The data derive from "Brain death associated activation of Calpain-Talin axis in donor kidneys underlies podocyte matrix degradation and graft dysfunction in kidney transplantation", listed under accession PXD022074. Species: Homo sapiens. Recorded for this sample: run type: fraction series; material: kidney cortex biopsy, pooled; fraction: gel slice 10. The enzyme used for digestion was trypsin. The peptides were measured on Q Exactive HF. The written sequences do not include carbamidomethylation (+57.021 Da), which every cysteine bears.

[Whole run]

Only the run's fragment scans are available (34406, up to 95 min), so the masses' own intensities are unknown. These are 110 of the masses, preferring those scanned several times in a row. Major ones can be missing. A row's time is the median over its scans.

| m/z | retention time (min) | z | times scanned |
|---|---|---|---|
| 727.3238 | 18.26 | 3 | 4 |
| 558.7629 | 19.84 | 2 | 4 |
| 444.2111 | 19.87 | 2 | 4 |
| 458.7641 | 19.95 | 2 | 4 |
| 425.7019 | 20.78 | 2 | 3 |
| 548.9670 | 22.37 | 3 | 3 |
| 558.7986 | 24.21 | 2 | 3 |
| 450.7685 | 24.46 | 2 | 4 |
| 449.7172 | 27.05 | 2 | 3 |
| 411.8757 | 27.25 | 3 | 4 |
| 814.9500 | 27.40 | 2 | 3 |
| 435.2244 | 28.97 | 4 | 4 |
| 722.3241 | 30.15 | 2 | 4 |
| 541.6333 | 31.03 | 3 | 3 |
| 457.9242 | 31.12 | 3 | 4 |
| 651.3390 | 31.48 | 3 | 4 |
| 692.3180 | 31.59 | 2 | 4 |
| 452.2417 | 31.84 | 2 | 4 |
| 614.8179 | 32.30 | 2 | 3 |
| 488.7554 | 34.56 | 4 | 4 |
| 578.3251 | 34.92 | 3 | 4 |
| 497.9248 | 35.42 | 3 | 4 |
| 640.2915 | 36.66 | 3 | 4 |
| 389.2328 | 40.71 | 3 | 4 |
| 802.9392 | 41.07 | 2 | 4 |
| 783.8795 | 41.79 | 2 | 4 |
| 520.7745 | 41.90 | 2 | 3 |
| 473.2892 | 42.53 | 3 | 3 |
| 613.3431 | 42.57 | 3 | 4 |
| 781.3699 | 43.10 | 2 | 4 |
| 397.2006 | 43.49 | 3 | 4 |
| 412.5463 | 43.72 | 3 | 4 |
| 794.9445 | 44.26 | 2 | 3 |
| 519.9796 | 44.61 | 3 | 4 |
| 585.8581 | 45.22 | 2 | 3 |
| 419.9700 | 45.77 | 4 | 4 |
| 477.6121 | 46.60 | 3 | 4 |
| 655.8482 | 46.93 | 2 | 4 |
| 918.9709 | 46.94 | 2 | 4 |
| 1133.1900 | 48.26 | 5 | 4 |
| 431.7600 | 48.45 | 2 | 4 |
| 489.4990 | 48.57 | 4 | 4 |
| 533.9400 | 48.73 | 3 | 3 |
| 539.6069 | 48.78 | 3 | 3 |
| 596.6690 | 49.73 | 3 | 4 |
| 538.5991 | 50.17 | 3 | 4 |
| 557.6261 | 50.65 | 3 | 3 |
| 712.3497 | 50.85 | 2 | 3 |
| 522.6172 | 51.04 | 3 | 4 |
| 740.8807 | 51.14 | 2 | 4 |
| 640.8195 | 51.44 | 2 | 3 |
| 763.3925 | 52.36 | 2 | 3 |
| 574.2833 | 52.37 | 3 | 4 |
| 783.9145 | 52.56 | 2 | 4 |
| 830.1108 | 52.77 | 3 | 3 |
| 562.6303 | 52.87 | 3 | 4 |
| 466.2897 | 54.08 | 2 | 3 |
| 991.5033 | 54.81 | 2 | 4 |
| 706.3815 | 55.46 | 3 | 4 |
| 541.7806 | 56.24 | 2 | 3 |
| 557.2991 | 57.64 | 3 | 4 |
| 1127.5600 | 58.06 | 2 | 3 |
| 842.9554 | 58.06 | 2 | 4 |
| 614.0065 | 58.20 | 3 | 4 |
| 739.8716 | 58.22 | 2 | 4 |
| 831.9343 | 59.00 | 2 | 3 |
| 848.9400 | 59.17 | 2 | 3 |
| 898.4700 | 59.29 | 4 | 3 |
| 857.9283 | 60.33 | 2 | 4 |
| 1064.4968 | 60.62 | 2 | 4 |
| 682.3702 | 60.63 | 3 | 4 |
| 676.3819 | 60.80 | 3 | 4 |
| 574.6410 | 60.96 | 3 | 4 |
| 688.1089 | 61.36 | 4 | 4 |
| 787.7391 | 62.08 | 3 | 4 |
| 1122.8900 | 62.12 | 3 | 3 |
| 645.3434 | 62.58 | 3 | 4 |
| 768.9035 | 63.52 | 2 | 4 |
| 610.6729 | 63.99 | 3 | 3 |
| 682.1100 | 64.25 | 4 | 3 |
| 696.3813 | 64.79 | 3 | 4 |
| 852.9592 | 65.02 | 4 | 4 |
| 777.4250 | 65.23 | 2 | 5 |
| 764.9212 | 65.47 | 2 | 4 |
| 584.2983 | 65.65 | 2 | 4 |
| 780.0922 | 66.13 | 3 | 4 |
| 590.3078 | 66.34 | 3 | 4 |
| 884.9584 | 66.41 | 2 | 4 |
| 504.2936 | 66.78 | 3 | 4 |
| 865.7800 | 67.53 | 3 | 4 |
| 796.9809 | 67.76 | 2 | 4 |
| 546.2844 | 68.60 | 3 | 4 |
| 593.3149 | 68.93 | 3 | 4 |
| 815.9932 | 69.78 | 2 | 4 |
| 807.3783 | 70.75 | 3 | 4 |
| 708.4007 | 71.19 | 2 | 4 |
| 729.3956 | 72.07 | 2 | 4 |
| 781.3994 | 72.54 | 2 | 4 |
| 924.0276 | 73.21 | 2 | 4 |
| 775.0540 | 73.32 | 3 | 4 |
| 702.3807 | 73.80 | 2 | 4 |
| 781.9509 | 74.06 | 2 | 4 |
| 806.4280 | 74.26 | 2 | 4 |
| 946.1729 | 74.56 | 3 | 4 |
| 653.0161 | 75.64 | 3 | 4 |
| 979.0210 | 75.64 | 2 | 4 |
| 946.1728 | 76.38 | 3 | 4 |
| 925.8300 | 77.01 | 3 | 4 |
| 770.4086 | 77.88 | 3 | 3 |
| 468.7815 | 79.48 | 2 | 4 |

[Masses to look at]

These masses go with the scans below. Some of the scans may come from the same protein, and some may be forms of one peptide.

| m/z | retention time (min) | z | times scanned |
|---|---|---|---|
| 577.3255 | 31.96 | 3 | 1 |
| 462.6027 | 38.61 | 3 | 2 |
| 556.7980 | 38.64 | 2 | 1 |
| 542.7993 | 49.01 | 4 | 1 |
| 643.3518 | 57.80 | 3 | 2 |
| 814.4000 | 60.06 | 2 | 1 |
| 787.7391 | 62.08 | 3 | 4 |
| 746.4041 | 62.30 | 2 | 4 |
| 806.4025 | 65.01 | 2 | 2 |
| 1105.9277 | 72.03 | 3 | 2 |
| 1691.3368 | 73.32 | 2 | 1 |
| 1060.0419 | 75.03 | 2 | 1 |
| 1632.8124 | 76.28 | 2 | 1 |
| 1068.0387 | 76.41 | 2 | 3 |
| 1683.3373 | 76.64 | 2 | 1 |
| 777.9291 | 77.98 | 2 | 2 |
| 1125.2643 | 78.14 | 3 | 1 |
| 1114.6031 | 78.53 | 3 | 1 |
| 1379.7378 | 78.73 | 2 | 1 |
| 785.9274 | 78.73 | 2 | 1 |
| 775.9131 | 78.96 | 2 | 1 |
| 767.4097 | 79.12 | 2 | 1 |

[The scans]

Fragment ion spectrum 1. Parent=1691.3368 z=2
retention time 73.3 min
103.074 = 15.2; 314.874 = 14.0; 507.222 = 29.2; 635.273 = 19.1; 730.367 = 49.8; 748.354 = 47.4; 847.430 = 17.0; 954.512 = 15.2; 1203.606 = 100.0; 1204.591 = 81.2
Ions assigned: [(507.222, "y4"), (635.273, "y5"), (730.367, "b8"), (748.354, "y6"), (847.430, "y7"), (1203.606, "y11")]
Suggested sequence: TATAASNLIEVFVDGQSVM[+15.9949]VEPGTTVLQACEK
Estimated confidence: about even
Other contenders: none close
From: NADH-ubiquinone oxidoreductase 75 kDa subunit, mitochondrial (NDUFS1, P28331), if the peptide is right

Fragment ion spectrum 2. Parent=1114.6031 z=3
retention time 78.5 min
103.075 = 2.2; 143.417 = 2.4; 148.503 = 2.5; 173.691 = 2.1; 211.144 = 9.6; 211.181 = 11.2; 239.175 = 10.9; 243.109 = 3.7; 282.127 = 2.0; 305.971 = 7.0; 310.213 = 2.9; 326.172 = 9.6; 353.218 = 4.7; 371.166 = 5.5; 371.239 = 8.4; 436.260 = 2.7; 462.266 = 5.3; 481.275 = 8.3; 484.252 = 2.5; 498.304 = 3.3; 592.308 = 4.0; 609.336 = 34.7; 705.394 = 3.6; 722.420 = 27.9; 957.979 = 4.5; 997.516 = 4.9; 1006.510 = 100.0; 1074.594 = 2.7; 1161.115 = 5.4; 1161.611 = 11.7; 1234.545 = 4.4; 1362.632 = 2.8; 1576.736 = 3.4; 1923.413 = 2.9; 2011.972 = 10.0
Ions assigned: [(211.144, "PL internal"), (211.181, "a2"), (239.175, "b2"), (243.109, "NQ internal"), (310.213, "PLV internal"), (326.172, "DPL internal"), (353.218, "b3"), (371.166, "NQQ internal"), (462.266, "y4"), (481.275, "b4"), (484.252, "NQQL internal"), (592.308, "b5-NH3"), (609.336, "b5"), (705.394, "b6-NH3"), (722.420, "b6"), (957.979, "y16++"), (997.516, "y17-H2O++"), (1006.510, "y17++"), (1161.115, "y20++"), (1161.611, "y20++ 13C"), (1234.545, "y10"), (1362.632, "y11")]
Suggested sequence: [+26.0157]-LVNQQLLADPLVPPQLTIKDFYMTDSISR
Estimated confidence: about even
Other contenders: none close
From: NADH-ubiquinone oxidoreductase 75 kDa subunit, mitochondrial (NDUFS1, P28331), if the peptide is right

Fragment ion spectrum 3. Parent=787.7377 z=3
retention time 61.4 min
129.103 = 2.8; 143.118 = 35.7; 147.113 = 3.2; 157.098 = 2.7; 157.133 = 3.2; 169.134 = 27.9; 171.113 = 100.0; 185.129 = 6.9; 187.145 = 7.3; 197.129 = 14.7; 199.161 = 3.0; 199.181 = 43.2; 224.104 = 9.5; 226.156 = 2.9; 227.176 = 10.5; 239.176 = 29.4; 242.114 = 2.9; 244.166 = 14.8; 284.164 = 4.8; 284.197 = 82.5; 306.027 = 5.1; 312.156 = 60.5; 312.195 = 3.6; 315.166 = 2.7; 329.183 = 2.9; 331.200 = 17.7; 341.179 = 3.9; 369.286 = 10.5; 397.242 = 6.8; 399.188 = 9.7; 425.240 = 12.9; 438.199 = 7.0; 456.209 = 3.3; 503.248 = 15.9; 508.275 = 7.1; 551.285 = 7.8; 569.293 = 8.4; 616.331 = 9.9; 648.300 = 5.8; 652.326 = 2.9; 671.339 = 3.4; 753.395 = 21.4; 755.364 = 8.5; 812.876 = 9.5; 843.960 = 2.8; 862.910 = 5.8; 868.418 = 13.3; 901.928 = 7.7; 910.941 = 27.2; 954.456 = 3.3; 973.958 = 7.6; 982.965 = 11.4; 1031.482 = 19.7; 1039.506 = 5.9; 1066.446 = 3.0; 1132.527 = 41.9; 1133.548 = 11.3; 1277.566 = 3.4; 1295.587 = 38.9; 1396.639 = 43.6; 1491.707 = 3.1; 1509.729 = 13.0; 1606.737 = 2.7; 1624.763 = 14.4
Ions assigned: [(129.103, "y1-H2O"), (143.118, "a2"), (147.113, "y1"), (157.098, "y3-H2O++"), (157.133, "AL-CO internal"), (169.134, "PV-CO internal"), (171.113, "b2"), (185.129, "AL internal"), (197.129, "PV internal"), (199.181, "LI-CO internal"), (224.104, "GSP-H2O internal"), (226.156, "y2-H2O"), (227.176, "LI internal"), (242.114, "GSP internal"), (244.166, "y2"), (284.197, "b3"), (312.156, "PVD internal"), (331.200, "y3"), (399.188, "SPVD internal"), (425.240, "PVDL internal"), (503.248, "y5"), (616.331, "y6"), (648.300, "y11++"), (753.395, "y7"), (755.364, "y13++"), (812.876, "y14++"), (868.418, "y8"), (901.928, "y16-H2O++"), (910.941, "y16++"), (954.456, "y17++"), (973.958, "y18-H2O++"), (982.965, "y18++"), (1031.482, "y9"), (1039.506, "y19++"), (1132.527, "y10"), (1295.587, "y11"), (1396.639, "y12"), (1491.707, "y13-H2O"), (1509.729, "y13"), (1606.737, "y14-H2O"), (1624.763, "y14")]
Suggested sequence: VALIGSPVDLTYTYDHLGDSPK
Estimated confidence: almost certain
Other contenders: none close
From: NADH-ubiquinone oxidoreductase 75 kDa subunit, mitochondrial (NDUFS1, P28331)

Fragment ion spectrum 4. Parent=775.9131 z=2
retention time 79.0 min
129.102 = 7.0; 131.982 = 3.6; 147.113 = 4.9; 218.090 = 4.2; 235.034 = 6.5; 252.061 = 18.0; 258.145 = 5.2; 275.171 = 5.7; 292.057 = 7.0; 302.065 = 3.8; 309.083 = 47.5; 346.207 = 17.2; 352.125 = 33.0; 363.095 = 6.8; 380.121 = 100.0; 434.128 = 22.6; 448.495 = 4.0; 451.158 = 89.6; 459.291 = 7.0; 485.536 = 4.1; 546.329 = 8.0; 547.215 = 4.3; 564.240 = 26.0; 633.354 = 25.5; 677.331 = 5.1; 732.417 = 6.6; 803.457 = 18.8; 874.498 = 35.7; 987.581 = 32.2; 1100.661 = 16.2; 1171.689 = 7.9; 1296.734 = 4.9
Ions assigned: [(129.102, "y1-H2O"), (147.113, "y1"), (235.034, "b2-NH3"), (252.061, "b2"), (258.145, "y2-NH3"), (275.171, "y2"), (292.057, "b3-NH3"), (309.083, "b3"), (346.207, "y3"), (352.125, "a4"), (363.095, "b4-NH3"), (380.121, "b4"), (434.128, "b5-NH3"), (451.158, "b5"), (459.291, "y4"), (546.329, "y5"), (547.215, "b6-NH3"), (564.240, "b6"), (633.354, "y6"), (677.331, "b7"), (732.417, "y7"), (803.457, "y8"), (874.498, "y9"), (987.581, "y10"), (1100.661, "y11"), (1171.689, "y12")]
Suggested sequence: NDGAAILAAVSSIAQK, carrying a sodium ion in place of a proton (+21.982 Da) at an undetermined site
Estimated confidence: highly likely
Other contenders: none close
From: NADH-ubiquinone oxidoreductase 75 kDa subunit, mitochondrial (NDUFS1, P28331)

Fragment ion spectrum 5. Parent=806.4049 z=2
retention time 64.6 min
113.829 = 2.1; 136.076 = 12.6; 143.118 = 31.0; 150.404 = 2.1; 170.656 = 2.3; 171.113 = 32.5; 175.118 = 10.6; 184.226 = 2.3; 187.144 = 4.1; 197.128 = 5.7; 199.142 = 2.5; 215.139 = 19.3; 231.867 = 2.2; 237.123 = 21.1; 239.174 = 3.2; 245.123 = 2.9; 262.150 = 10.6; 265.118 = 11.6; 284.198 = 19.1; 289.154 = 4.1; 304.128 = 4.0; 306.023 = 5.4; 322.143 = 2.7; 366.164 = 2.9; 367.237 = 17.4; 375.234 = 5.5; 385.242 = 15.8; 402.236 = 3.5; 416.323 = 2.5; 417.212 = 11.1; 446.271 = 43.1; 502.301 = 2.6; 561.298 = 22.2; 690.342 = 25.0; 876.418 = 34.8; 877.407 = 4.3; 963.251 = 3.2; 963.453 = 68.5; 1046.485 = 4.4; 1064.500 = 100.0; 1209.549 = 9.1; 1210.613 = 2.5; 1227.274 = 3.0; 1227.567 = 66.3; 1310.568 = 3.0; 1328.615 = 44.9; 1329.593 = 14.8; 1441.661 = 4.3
Ions assigned: [(136.076, "imm. Y"), (143.118, "a2"), (171.113, "b2"), (175.118, "y1"), (187.144, "LT-CO internal"), (197.128, "LT-H2O internal"), (215.139, "LT internal"), (237.123, "TY-CO internal"), (245.123, "y2-NH3"), (262.150, "y2"), (265.118, "TY internal"), (284.198, "b3"), (366.164, "TYT internal"), (367.237, "b4-H2O"), (375.234, "y3"), (385.242, "b4"), (446.271, "y4"), (561.298, "y5"), (690.342, "y6"), (876.418, "y7"), (963.453, "y8"), (1046.485, "y9-H2O"), (1064.500, "y9"), (1209.549, "y10-H2O"), (1227.567, "y10"), (1328.615, "y11")]
Suggested sequence: GLLTYTSWEDALSR
Estimated confidence: almost certain
Other contenders: none close
From: NADH-ubiquinone oxidoreductase 75 kDa subunit, mitochondrial (NDUFS1, P28331)

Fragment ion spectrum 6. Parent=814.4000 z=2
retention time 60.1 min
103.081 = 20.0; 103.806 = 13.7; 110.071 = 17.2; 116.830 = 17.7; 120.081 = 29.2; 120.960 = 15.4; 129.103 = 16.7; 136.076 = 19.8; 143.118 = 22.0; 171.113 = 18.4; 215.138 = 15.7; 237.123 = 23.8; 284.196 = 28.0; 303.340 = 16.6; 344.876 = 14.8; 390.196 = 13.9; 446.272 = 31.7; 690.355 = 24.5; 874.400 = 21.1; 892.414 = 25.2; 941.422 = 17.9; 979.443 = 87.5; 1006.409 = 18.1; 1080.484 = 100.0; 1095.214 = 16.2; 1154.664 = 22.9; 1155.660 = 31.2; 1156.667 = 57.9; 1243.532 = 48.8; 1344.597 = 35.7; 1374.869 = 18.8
Against scan 5, the neutral mass is about 15.99 Da heavier. Recurring here: that scan's b2, b3, y4 and y6. Moved by the same mass: that scan's y7 to 892.414, y8 to 979.443, y9 to 1080.484, y11 to 1344.597.
Ions assigned: [(136.076, "imm. Y"), (143.118, "a2"), (171.113, "b2"), (215.138, "LT internal"), (284.196, "b3"), (446.272, "y4"), (690.355, "y6"), (874.400, "y7-H2O"), (892.414, "y7"), (979.443, "y8"), (1080.484, "y9"), (1344.597, "y11")]
Suggested sequence: GLLTYTSW[+15.9949]EDALSR
Estimated confidence: highly likely
Other contenders: none close
From: NADH-ubiquinone oxidoreductase 75 kDa subunit, mitochondrial (NDUFS1, P28331)

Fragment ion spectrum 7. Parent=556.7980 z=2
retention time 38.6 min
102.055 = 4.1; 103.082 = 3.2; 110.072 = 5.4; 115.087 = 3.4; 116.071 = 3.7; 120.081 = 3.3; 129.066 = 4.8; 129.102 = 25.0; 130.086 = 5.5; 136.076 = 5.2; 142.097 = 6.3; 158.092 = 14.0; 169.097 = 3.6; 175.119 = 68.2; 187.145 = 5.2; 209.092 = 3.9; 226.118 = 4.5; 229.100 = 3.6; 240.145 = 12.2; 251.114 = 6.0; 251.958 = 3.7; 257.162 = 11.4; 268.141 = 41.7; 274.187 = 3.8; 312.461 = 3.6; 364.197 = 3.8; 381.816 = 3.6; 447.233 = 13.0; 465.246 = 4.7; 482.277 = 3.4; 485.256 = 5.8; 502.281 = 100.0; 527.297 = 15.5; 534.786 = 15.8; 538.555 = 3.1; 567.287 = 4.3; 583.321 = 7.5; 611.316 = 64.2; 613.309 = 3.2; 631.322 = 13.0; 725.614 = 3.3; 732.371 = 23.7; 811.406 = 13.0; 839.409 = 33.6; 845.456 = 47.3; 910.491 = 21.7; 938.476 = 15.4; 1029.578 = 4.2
Ions assigned: [(102.055, "imm. E"), (158.092, "y1-NH3"), (175.119, "y1"), (229.100, "PM internal"), (240.145, "a2"), (251.114, "b2-NH3"), (257.162, "y2-NH3"), (268.141, "b2"), (274.187, "y2"), (364.197, "b3-NH3"), (465.246, "b4-NH3"), (482.277, "b4"), (485.256, "y4-NH3"), (502.281, "y4"), (583.321, "a5"), (611.316, "b5"), (613.309, "y5-H2O"), (631.322, "y5"), (732.371, "y6"), (839.409, "b7"), (845.456, "y7"), (938.476, "b8")]
Suggested sequence: [-17.0265]-QRLTEPMVR
Estimated confidence: almost certain
Other contenders: none close
From: NADH-ubiquinone oxidoreductase 75 kDa subunit, mitochondrial (NDUFS1, P28331)

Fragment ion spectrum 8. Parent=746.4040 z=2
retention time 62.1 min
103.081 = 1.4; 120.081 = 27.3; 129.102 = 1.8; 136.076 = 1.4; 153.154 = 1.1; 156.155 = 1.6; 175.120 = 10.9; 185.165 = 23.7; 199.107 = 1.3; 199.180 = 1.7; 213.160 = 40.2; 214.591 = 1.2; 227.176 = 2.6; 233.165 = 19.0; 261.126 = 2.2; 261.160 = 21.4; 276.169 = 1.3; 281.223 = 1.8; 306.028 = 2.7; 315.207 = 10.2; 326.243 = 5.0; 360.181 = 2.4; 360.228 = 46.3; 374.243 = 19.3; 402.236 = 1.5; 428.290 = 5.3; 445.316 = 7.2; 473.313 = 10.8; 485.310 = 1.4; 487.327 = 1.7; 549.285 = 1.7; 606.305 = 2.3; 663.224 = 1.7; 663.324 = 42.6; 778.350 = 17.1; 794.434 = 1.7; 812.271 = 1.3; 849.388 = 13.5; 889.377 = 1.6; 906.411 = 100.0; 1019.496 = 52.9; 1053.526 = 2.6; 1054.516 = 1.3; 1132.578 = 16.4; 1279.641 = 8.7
Ions assigned: [(120.081, "imm. F"), (175.120, "y1"), (185.165, "a2"), (199.180, "LL-CO internal"), (213.160, "b2"), (227.176, "LL internal"), (233.165, "LF-CO internal"), (261.160, "LF internal"), (276.169, "y2"), (360.228, "b3"), (374.243, "LFL internal"), (445.316, "a4"), (473.313, "b4"), (487.327, "LFLL internal"), (549.285, "y4"), (606.305, "y5"), (663.324, "y6"), (778.350, "y7"), (849.388, "y8"), (889.377, "y9-NH3"), (906.411, "y9"), (1019.496, "y10"), (1132.578, "y11"), (1279.641, "y12")]
Suggested sequence: VLFLLGADGGCITR
Estimated confidence: almost certain
Other contenders: none close
From: NADH-ubiquinone oxidoreductase 75 kDa subunit, mitochondrial (NDUFS1, P28331)

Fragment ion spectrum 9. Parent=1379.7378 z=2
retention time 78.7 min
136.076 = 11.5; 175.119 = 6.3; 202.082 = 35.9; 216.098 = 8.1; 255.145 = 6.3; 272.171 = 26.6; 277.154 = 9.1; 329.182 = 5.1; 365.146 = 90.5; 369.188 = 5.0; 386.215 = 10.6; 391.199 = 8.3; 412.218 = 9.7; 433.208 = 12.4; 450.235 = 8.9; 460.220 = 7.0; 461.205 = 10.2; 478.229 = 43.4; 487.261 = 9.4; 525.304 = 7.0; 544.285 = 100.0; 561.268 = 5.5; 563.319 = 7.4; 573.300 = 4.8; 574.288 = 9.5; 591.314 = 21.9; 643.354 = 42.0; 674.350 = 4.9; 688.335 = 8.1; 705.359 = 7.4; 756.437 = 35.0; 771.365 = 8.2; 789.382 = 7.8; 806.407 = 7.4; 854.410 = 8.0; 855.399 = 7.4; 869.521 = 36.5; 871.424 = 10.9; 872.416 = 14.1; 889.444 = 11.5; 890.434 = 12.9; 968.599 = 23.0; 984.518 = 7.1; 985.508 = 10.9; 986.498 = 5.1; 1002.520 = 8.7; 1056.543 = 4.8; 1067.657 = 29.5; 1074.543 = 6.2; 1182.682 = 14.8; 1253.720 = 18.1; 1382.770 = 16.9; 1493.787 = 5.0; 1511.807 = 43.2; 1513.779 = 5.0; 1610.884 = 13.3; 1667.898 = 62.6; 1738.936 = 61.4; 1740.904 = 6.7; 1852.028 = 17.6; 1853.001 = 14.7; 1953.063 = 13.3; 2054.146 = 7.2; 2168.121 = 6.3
Ions assigned: [(136.076, "imm. Y"), (175.119, "y1"), (202.082, "b2"), (216.098, "NT internal"), (255.145, "y2-NH3"), (272.171, "y2"), (277.154, "YL internal"), (329.182, "LNT internal"), (365.146, "b3"), (369.188, "y3-NH3"), (386.215, "y3"), (391.199, "NYL internal"), (450.235, "a4"), (460.220, "b4-H2O"), (461.205, "b4-NH3"), (478.229, "b4"), (487.261, "y4"), (544.285, "y5"), (563.319, "a5"), (573.300, "b5-H2O"), (574.288, "b5-NH3"), (591.314, "b5"), (643.354, "y6"), (688.335, "b6-NH3"), (705.359, "b6"), (756.437, "y7"), (789.382, "b7-NH3"), (806.407, "b7"), (869.521, "y8"), (889.444, "b8-H2O"), (890.434, "b8-NH3"), (968.599, "y9"), (1002.520, "b9-H2O"), (1067.657, "y10"), (1074.543, "b10-NH3"), (1182.682, "y11"), (1253.720, "y12"), (1382.770, "y13"), (1493.787, "y14-H2O"), (1511.807, "y14"), (1610.884, "y15"), (1667.898, "y16"), (1738.936, "y17"), (1852.028, "y18"), (1953.063, "y19")]
Suggested sequence: SNYLLNTTIAGVEEADVVLLVGTNPR
Estimated confidence: almost certain
Other contenders: none close
From: NADH-ubiquinone oxidoreductase 75 kDa subunit, mitochondrial (NDUFS1, P28331)

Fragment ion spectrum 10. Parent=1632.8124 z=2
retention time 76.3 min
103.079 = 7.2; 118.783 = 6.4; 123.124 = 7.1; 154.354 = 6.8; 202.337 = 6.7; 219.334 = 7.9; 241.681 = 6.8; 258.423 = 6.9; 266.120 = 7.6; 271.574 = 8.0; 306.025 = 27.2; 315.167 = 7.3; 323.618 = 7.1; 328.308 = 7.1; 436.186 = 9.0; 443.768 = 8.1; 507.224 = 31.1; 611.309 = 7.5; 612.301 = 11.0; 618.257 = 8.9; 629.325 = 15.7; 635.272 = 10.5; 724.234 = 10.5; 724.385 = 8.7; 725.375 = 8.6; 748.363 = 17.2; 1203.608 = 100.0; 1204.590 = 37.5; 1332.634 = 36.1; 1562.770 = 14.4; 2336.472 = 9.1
Ions assigned: [(315.167, "b4"), (436.186, "y3"), (507.224, "y4"), (611.309, "b7-H2O"), (612.301, "b7-NH3"), (618.257, "y5-NH3"), (629.325, "b7"), (635.272, "y5"), (725.375, "b8-NH3"), (748.363, "y6"), (1203.608, "y11"), (1332.634, "y12"), (1562.770, "y14")]
Suggested sequence: ATAASNLIEVFVDGQSVMVEPGTTVLQACEK
Estimated confidence: highly likely
Other contenders: none close
From: NADH-ubiquinone oxidoreductase 75 kDa subunit, mitochondrial (NDUFS1, P28331)

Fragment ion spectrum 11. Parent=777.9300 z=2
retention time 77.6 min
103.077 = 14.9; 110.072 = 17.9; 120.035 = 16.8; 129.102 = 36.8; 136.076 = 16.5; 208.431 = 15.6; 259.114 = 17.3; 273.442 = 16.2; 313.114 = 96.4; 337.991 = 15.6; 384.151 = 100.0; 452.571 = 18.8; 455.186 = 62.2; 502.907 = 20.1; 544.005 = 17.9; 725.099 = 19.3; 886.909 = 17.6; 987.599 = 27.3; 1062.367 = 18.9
Ions assigned: [(129.102, "y1-H2O"), (313.114, "b3"), (384.151, "b4"), (455.186, "b5"), (987.599, "y10")]
Suggested sequence: [+26.0157]-NDGAAILAAVSSIAQK
Estimated confidence: about even
Other contenders: none close
From: NADH-ubiquinone oxidoreductase 75 kDa subunit, mitochondrial (NDUFS1, P28331), if the peptide is right

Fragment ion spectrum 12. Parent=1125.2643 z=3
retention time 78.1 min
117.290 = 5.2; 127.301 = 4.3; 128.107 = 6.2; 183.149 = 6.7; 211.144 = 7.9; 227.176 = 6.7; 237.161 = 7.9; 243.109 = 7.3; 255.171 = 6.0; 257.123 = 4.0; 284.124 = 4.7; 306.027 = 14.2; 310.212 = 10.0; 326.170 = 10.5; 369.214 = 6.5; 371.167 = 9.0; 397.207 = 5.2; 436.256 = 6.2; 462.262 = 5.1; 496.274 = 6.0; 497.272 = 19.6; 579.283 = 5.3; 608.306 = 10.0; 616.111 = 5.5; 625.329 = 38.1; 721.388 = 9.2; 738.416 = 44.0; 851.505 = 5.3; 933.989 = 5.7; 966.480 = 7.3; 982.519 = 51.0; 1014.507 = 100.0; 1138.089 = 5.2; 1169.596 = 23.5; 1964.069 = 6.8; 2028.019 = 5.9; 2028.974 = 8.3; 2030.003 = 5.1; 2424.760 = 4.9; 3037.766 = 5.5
Ions assigned: [(128.107, "a1"), (183.149, "PL-CO internal"), (211.144, "PL internal"), (227.176, "a2"), (237.161, "b2-H2O"), (243.109, "NQ internal"), (255.171, "b2"), (257.123, "QQ internal"), (284.124, "ADP internal"), (310.212, "PLV internal"), (326.170, "DPL internal"), (369.214, "b3"), (371.167, "NQQ internal"), (397.207, "LADP internal"), (436.256, "PPQL internal"), (462.262, "y4"), (497.272, "b4"), (608.306, "b5-NH3"), (625.329, "b5"), (721.388, "b6-NH3"), (738.416, "b6"), (851.505, "b7"), (1014.507, "y17++"), (2028.019, "y17")]
Suggested sequence: [+42.0106]-LVNQQLLADPLVPPQLTIKDFYM[+15.9949]TDSISR
Estimated confidence: about even
Other contenders: none close
From: NADH-ubiquinone oxidoreductase 75 kDa subunit, mitochondrial (NDUFS1, P28331), if the peptide is right

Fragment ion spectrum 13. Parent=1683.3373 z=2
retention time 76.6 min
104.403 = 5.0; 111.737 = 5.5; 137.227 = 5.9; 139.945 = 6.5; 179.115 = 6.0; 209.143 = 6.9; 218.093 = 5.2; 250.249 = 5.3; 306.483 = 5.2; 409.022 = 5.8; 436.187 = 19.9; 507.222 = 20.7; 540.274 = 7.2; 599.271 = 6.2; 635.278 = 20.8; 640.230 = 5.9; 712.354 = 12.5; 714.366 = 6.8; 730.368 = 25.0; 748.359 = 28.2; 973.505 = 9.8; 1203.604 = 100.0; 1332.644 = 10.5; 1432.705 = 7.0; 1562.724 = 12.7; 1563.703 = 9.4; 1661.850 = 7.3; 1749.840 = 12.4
Against scan 10, the neutral mass is about 101.05 Da heavier. Recurring here: that scan's y3, y4, y5, y6, y11 and y12. Moved by the same mass: scan 10's b7 to 730.368 (b8 here).
Ions assigned: [(436.187, "y3"), (507.222, "y4"), (599.271, "b7-H2O"), (635.278, "y5"), (712.354, "b8-H2O"), (730.368, "b8"), (748.359, "y6"), (1203.604, "y11"), (1332.644, "y12"), (1432.705, "b14"), (1661.850, "y15")]
Suggested sequence: TATAASNLIEVFVDGQSVMVEPGTTVLQACEK
Estimated confidence: highly likely
Other contenders: none close
From: NADH-ubiquinone oxidoreductase 75 kDa subunit, mitochondrial (NDUFS1, P28331)

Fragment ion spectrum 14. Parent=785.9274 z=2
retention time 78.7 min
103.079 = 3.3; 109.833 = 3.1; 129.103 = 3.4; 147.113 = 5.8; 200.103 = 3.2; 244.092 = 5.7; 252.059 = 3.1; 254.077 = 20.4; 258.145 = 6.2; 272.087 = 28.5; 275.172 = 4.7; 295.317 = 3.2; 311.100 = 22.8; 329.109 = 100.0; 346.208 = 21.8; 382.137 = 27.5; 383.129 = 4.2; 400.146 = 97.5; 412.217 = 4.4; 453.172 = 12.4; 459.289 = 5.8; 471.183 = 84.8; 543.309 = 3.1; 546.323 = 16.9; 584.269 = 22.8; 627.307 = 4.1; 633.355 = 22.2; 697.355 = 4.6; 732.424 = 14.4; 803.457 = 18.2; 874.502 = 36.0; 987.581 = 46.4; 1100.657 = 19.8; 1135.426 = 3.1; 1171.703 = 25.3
Compared with scan 4, the neutral mass is about 20.03 Da heavier. The peaks in common include that scan's y5, y6, y7, y8, y9, y10, y11 and y12. Shifted by that mass: that scan's b2 to 272.087, b3 to 329.109, b4 to 400.146, b5 to 471.183, b6 to 584.269.
Ions assigned: [(129.103, "y1-H2O"), (147.113, "y1"), (200.103, "AQ internal"), (244.092, "a2"), (254.077, "b2-H2O"), (258.145, "y2-NH3"), (272.087, "b2"), (275.172, "y2"), (311.100, "b3-H2O"), (329.109, "b3"), (346.208, "y3"), (382.137, "b4-H2O"), (400.146, "b4"), (453.172, "b5-H2O"), (459.289, "y4"), (471.183, "b5"), (546.323, "y5"), (584.269, "b6"), (633.355, "y6"), (697.355, "b7"), (732.424, "y7"), (803.457, "y8"), (874.502, "y9"), (987.581, "y10"), (1100.657, "y11"), (1171.703, "y12")]
Suggested sequence: [+42.0106]-NDGAAILAAVSSIAQK
Estimated confidence: highly likely
Other contenders: none close
From: NADH-ubiquinone oxidoreductase 75 kDa subunit, mitochondrial (NDUFS1, P28331)

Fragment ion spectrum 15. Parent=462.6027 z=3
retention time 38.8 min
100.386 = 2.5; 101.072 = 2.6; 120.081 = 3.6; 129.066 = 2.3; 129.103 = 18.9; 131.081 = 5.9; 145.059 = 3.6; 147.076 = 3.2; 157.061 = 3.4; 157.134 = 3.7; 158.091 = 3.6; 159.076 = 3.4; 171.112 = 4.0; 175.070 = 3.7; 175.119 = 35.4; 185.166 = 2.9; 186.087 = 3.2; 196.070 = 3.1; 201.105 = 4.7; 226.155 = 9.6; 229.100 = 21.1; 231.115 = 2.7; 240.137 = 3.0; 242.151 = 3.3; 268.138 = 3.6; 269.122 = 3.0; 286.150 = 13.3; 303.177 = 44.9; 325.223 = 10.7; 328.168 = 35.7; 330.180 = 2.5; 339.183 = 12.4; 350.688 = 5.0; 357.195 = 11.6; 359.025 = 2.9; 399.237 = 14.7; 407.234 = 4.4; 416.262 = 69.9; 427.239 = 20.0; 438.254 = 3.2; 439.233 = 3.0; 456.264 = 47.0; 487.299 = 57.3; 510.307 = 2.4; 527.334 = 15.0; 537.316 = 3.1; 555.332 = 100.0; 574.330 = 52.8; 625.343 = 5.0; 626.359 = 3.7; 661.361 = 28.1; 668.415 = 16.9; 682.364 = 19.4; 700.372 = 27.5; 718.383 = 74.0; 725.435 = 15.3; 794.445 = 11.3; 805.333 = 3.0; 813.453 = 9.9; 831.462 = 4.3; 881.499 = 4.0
Ions assigned: [(101.072, "imm. Q"), (131.081, "SA-CO internal"), (145.059, "GS internal"), (147.076, "SS-CO internal"), (157.061, "SS-H2O internal"), (158.091, "y1-NH3"), (159.076, "SA internal"), (171.112, "LG internal"), (175.070, "SS internal"), (175.119, "y1"), (201.105, "PM-CO internal"), (226.155, "b2"), (229.100, "PM internal"), (231.115, "MV internal"), (242.151, "LQ internal"), (286.150, "y2-NH3"), (303.177, "y2"), (328.168, "PMV internal"), (339.183, "b3-H2O"), (350.688, "y7-H2O++"), (357.195, "b3"), (399.237, "y3-NH3"), (407.234, "y8-H2O++"), (416.262, "y3"), (427.239, "PMVV internal"), (438.254, "b4-H2O"), (439.233, "b4-NH3"), (456.264, "b4"), (487.299, "y4"), (527.334, "a5"), (537.316, "b5-H2O"), (555.332, "b5"), (574.330, "y5"), (661.361, "y6"), (668.415, "b6"), (700.372, "y7-H2O"), (718.383, "y7"), (725.435, "b7"), (813.453, "y8-H2O"), (831.462, "y8")]
Suggested sequence: KPMVVLGSSALQR
Estimated confidence: almost certain
Other contenders: none close
From: NADH-ubiquinone oxidoreductase 75 kDa subunit, mitochondrial (NDUFS1, P28331)

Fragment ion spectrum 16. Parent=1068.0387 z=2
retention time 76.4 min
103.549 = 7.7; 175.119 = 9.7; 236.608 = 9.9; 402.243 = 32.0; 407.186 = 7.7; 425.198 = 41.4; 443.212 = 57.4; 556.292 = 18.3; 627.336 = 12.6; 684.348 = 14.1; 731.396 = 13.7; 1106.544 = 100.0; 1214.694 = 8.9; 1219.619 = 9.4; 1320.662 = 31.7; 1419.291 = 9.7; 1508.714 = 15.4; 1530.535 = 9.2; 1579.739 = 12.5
Ions assigned: [(175.119, "y1"), (402.243, "y3"), (425.198, "b4-H2O"), (443.212, "b4"), (556.292, "b5"), (627.336, "b6"), (684.348, "b7"), (731.396, "y6"), (1106.544, "y9"), (1219.619, "y10"), (1320.662, "y11"), (1508.714, "y13"), (1579.739, "y14")]
Suggested sequence: [+42.0106]-ALSEIAGMTLPYDTLDQVR
Estimated confidence: highly likely
Other contenders: none close
From: NADH-ubiquinone oxidoreductase 75 kDa subunit, mitochondrial (NDUFS1, P28331)

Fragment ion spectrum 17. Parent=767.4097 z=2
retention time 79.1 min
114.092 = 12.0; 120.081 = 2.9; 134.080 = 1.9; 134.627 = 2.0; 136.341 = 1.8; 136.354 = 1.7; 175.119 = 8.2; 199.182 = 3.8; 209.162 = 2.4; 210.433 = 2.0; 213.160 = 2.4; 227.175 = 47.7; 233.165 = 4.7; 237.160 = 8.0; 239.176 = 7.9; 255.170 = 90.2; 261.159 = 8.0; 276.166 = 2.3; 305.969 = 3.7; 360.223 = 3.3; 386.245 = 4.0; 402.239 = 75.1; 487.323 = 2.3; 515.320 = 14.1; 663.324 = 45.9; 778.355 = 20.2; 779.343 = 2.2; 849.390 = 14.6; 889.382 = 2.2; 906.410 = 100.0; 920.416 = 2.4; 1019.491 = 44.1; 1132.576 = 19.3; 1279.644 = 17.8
Against scan 8, the neutral mass is about 42.01 Da heavier. Shared peaks include that scan's y2, y6, y7, y8, y9, y10, y11 and y12. Shifted by that mass: that scan's b2 to 255.170, b3 to 402.239, b4 to 515.320.
Ions assigned: [(114.092, "a1"), (120.081, "imm. F"), (175.119, "y1"), (227.175, "a2"), (233.165, "LF-CO internal"), (237.160, "b2-H2O"), (255.170, "b2"), (261.159, "LF internal"), (276.166, "y2"), (402.239, "b3"), (515.320, "b4"), (663.324, "y6"), (778.355, "y7"), (849.390, "y8"), (889.382, "y9-NH3"), (906.410, "y9"), (1019.491, "y10"), (1132.576, "y11"), (1279.644, "y12")]
Suggested sequence: [+42.0106]-VLFLLGADGGCITR
Estimated confidence: highly likely
Other contenders: none close
From: NADH-ubiquinone oxidoreductase 75 kDa subunit, mitochondrial (NDUFS1, P28331)

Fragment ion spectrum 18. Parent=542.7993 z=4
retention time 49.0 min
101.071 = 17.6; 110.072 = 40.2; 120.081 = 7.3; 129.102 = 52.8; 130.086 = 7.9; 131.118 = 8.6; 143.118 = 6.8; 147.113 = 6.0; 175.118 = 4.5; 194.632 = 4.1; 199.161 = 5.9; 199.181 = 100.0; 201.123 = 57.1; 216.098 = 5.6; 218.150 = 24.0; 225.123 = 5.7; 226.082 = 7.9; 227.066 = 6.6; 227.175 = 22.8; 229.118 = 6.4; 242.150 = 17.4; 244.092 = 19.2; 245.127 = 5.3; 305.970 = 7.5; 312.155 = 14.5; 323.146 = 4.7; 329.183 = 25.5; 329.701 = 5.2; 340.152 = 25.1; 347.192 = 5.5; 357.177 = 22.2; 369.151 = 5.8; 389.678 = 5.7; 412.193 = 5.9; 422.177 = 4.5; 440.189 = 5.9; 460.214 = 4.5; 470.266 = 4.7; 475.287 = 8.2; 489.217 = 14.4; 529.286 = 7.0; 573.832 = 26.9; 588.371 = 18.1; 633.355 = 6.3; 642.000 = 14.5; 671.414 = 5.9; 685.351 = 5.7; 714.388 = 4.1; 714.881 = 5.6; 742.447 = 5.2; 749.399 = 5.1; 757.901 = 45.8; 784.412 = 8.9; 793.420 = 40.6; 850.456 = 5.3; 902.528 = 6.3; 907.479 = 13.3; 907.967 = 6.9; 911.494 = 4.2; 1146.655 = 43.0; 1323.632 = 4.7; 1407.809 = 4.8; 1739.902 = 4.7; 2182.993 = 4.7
Ions assigned: [(101.071, "imm. Q"), (110.072, "imm. H"), (120.081, "imm. F"), (129.102, "y1-H2O"), (130.086, "y1-NH3"), (147.113, "y1"), (199.181, "a2"), (201.123, "y2-NH3"), (216.098, "SQ internal"), (218.150, "y2"), (227.175, "b2"), (229.118, "DI internal"), (242.150, "LQ internal"), (244.092, "QD internal"), (245.127, "PF internal"), (329.183, "y3-H2O"), (347.192, "y3"), (357.177, "LQD internal"), (369.151, "SGSH internal"), (470.266, "b4"), (475.287, "y4"), (529.286, "y15+++"), (573.832, "y10++"), (588.371, "y5"), (633.355, "y11-H2O++"), (714.388, "y13++"), (757.901, "y14++"), (784.412, "y15-H2O++"), (793.420, "y15++"), (902.528, "y8"), (907.479, "y17++"), (911.494, "b17++"), (1146.655, "y10")]
Suggested sequence: ILQDIASGSHPFSQVLKEAK
Estimated confidence: almost certain
Other contenders: none close
From: NADH-ubiquinone oxidoreductase 75 kDa subunit, mitochondrial (NDUFS1, P28331)

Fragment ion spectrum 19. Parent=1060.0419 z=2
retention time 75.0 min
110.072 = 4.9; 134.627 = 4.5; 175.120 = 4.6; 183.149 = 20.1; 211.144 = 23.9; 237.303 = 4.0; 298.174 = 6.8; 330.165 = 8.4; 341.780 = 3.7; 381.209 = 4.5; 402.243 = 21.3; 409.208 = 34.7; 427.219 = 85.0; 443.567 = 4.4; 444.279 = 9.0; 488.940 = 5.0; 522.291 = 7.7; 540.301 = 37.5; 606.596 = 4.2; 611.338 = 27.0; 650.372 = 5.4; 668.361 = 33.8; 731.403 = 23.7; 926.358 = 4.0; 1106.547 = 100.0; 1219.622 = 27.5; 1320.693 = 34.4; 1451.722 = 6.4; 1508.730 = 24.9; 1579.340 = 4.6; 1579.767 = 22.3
Against scan 16, the neutral mass is about 15.99 Da lighter. Recurring here: scan 16's y1, y3, y6, y9, y10, y13 and y14. Moved by the same mass: scan 16's b4 to 427.219, b5 to 540.301, b6 to 611.338, b7 to 668.361.
Ions assigned: [(175.120, "y1"), (183.149, "a2"), (211.144, "b2"), (298.174, "b3"), (330.165, "LSE internal"), (402.243, "y3"), (409.208, "b4-H2O"), (427.219, "b4"), (522.291, "b5-H2O"), (540.301, "b5"), (611.338, "b6"), (668.361, "b7"), (731.403, "y6"), (1106.547, "y9"), (1219.622, "y10"), (1320.693, "y11"), (1451.722, "y12"), (1508.730, "y13"), (1579.767, "y14")]
Suggested sequence: [+26.0157]-ALSEIAGMTLPYDTLDQVR
Estimated confidence: highly likely
Other contenders: none close
From: NADH-ubiquinone oxidoreductase 75 kDa subunit, mitochondrial (NDUFS1, P28331)

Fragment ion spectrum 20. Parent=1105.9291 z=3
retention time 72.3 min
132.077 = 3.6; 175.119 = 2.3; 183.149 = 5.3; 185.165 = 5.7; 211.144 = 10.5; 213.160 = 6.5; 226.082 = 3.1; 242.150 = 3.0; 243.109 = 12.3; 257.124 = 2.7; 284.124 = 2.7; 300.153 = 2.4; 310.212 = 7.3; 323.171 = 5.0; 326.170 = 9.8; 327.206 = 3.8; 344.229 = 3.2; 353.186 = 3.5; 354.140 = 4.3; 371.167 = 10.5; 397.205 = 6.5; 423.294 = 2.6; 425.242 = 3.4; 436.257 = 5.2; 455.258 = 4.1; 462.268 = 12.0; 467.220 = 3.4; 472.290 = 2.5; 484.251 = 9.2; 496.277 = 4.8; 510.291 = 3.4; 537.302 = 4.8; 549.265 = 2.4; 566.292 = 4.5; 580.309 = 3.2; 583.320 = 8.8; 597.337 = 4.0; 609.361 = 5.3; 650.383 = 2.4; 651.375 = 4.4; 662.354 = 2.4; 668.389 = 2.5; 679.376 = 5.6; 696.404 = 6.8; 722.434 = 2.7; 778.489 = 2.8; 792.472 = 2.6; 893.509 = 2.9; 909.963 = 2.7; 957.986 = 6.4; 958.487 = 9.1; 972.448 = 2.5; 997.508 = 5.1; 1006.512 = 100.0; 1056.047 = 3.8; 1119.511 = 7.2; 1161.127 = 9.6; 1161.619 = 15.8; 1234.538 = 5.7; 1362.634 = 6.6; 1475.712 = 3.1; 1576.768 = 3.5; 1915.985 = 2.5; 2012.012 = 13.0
Ions assigned: [(175.119, "y1"), (183.149, "PL-CO internal"), (185.165, "a2"), (211.144, "PL internal"), (213.160, "b2"), (242.150, "QL internal"), (243.109, "NQ internal"), (257.124, "QQ internal"), (284.124, "ADP internal"), (300.153, "LAD internal"), (310.212, "PLV internal"), (323.171, "PPQ internal"), (326.170, "DPL internal"), (327.206, "b3"), (371.167, "NQQ internal"), (425.242, "DPLV internal"), (436.257, "PPQL internal"), (455.258, "b4"), (462.268, "y4"), (484.251, "NQQL internal"), (537.302, "PPQLT internal"), (566.292, "b5-NH3"), (583.320, "b5"), (650.383, "PPQLTI internal"), (679.376, "b6-NH3"), (696.404, "b6"), (957.986, "y16++"), (958.487, "y16++ 13C"), (972.448, "y8"), (997.508, "y17-H2O++"), (1006.512, "y17++"), (1056.047, "y18++"), (1119.511, "y9"), (1234.538, "y10"), (1362.634, "y11"), (1475.712, "y12"), (1576.768, "y13"), (2012.012, "y17")]
Suggested sequence: LVNQQLLADPLVPPQLTIKDFYMTDSISR
Estimated confidence: almost certain
Other contenders: none close
From: NADH-ubiquinone oxidoreductase 75 kDa subunit, mitochondrial (NDUFS1, P28331)

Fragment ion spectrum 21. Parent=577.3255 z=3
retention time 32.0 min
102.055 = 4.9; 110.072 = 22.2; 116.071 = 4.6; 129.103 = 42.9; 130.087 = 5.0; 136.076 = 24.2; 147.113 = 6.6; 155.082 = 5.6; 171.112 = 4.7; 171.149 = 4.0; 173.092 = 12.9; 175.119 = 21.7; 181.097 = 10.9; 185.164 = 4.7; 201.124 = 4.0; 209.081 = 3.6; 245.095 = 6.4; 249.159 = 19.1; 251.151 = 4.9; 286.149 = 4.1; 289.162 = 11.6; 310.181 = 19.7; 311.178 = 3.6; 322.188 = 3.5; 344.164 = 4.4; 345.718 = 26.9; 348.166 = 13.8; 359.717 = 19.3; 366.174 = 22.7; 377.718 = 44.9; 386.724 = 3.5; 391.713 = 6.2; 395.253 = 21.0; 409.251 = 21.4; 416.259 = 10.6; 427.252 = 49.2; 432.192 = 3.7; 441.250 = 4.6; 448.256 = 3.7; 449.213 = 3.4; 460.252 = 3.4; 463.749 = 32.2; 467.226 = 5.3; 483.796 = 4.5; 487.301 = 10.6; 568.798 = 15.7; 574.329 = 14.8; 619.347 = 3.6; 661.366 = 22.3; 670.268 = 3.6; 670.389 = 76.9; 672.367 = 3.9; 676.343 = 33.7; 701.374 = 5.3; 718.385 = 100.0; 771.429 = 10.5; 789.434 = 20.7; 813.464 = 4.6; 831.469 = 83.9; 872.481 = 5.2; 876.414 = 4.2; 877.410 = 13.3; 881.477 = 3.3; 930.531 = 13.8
Compared with scan 15, the neutral mass is about 344.17 Da heavier. Recurring here: that scan's y1, y3, y4, y5, y6, y7 and y8. Shifted by that mass: that scan's b3 to 701.374 (b6 here).
Ions assigned: [(102.055, "a1"), (173.092, "a2"), (175.119, "y1"), (286.149, "y2-NH3"), (344.164, "PM[+15.9949]V internal"), (391.713, "b7-H2O++"), (416.259, "y3"), (441.250, "b8-H2O++"), (487.301, "y4"), (574.329, "y5"), (661.366, "y6"), (701.374, "b6"), (718.385, "y7"), (813.464, "y8-H2O"), (831.469, "y8"), (881.477, "b8-H2O"), (930.531, "y9")]
Suggested sequence: EAKKPM[+15.9949]VVLGSSALQR
Estimated confidence: almost certain
Other contenders: none close
From: NADH-ubiquinone oxidoreductase 75 kDa subunit, mitochondrial (NDUFS1, P28331)

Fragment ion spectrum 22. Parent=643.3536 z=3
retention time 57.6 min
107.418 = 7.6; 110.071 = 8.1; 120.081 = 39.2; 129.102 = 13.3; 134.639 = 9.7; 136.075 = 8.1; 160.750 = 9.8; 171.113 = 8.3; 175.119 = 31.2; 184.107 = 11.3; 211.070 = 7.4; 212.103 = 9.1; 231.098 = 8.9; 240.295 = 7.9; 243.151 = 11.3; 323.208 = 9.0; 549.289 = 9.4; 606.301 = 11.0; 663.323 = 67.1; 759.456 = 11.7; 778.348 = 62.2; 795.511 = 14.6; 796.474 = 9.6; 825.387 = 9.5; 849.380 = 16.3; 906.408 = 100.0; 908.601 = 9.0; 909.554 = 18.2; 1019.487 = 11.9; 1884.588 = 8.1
Against scan 8, the neutral mass is about 436.25 Da heavier. Recurring here: scan 8's y1, y4, y5, y6, y7, y8, y9 and y10. Shifted by that mass: scan 8's b3 to 796.474 (b7 here), b4 to 909.554 (b8 here).
Ions assigned: [(120.081, "imm. F"), (171.113, "LG internal"), (175.119, "y1"), (184.107, "a2"), (212.103, "b2"), (323.208, "PPK internal"), (549.289, "y4"), (606.301, "y5"), (663.323, "y6"), (778.348, "y7"), (796.474, "b7"), (849.380, "y8"), (906.408, "y9"), (909.554, "b8"), (1019.487, "y10")]
Suggested sequence: NPPKVLFLLGADGGCITR
Estimated confidence: almost certain
Other contenders: none close
From: NADH-ubiquinone oxidoreductase 75 kDa subunit, mitochondrial (NDUFS1, P28331)

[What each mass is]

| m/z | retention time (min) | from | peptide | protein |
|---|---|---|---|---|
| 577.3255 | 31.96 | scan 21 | EAKKPM[+15.9949]VVLGSSALQR | NDUFS1 |
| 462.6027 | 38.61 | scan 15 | KPMVVLGSSALQR | NDUFS1 |
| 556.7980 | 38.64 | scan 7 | [-17.0265]-QRLTEPMVR | NDUFS1 |
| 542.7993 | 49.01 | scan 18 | ILQDIASGSHPFSQVLKEAK | NDUFS1 |
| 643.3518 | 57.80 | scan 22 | NPPKVLFLLGADGGCITR | NDUFS1 |
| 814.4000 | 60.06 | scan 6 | GLLTYTSW[+15.9949]EDALSR | NDUFS1 |
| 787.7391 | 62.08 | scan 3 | VALIGSPVDLTYTYDHLGDSPK | NDUFS1 |
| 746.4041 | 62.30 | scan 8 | VLFLLGADGGCITR | NDUFS1 |
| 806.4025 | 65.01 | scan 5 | GLLTYTSWEDALSR | NDUFS1 |
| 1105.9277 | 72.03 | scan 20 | LVNQQLLADPLVPPQLTIKDFYMTDSISR | NDUFS1 |
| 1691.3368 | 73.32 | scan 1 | TATAASNLIEVFVDGQSVM[+15.9949]VEPGTTVLQACEK (uncertain) | NDUFS1, if the peptide is right |
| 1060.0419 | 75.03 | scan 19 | [+26.0157]-ALSEIAGMTLPYDTLDQVR | NDUFS1 |
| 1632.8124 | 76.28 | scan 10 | ATAASNLIEVFVDGQSVMVEPGTTVLQACEK | NDUFS1 |
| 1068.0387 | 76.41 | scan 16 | [+42.0106]-ALSEIAGMTLPYDTLDQVR | NDUFS1 |
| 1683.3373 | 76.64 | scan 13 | TATAASNLIEVFVDGQSVMVEPGTTVLQACEK | NDUFS1 |
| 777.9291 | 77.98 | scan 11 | [+26.0157]-NDGAAILAAVSSIAQK (only a guess) | NDUFS1, if the peptide is right |
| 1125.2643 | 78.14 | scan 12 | [+42.0106]-LVNQQLLADPLVPPQLTIKDFYM[+15.9949]TDSISR (only a guess) | NDUFS1, if the peptide is right |
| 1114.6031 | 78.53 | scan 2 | [+26.0157]-LVNQQLLADPLVPPQLTIKDFYMTDSISR (only a guess) | NDUFS1, if the peptide is right |
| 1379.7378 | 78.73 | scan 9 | SNYLLNTTIAGVEEADVVLLVGTNPR | NDUFS1 |
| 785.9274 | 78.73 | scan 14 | [+42.0106]-NDGAAILAAVSSIAQK | NDUFS1 |
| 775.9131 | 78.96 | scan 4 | NDGAAILAAVSSIAQK plus a sodium ion in place of a proton (+21.982 Da), site not determined | NDUFS1 |
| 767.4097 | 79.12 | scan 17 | [+42.0106]-VLFLLGADGGCITR | NDUFS1 |

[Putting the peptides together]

- Scans 3, 4, 5, 6, 7, 8, 9, 10, 13, 14, 15, 16, 17, 18, 19, 20, 21 and 22: 14 peptides of NADH-ubiquinone oxidoreductase 75 kDa subunit, mitochondrial (NDUFS1, P28331). These scans cover residues 24-55, 300-308, 312-325, 383-408, 429-499, 540-557, 625-643 and 674-702 of its 727 residues. Scans 1, 2, 11 and 12 may belong here too.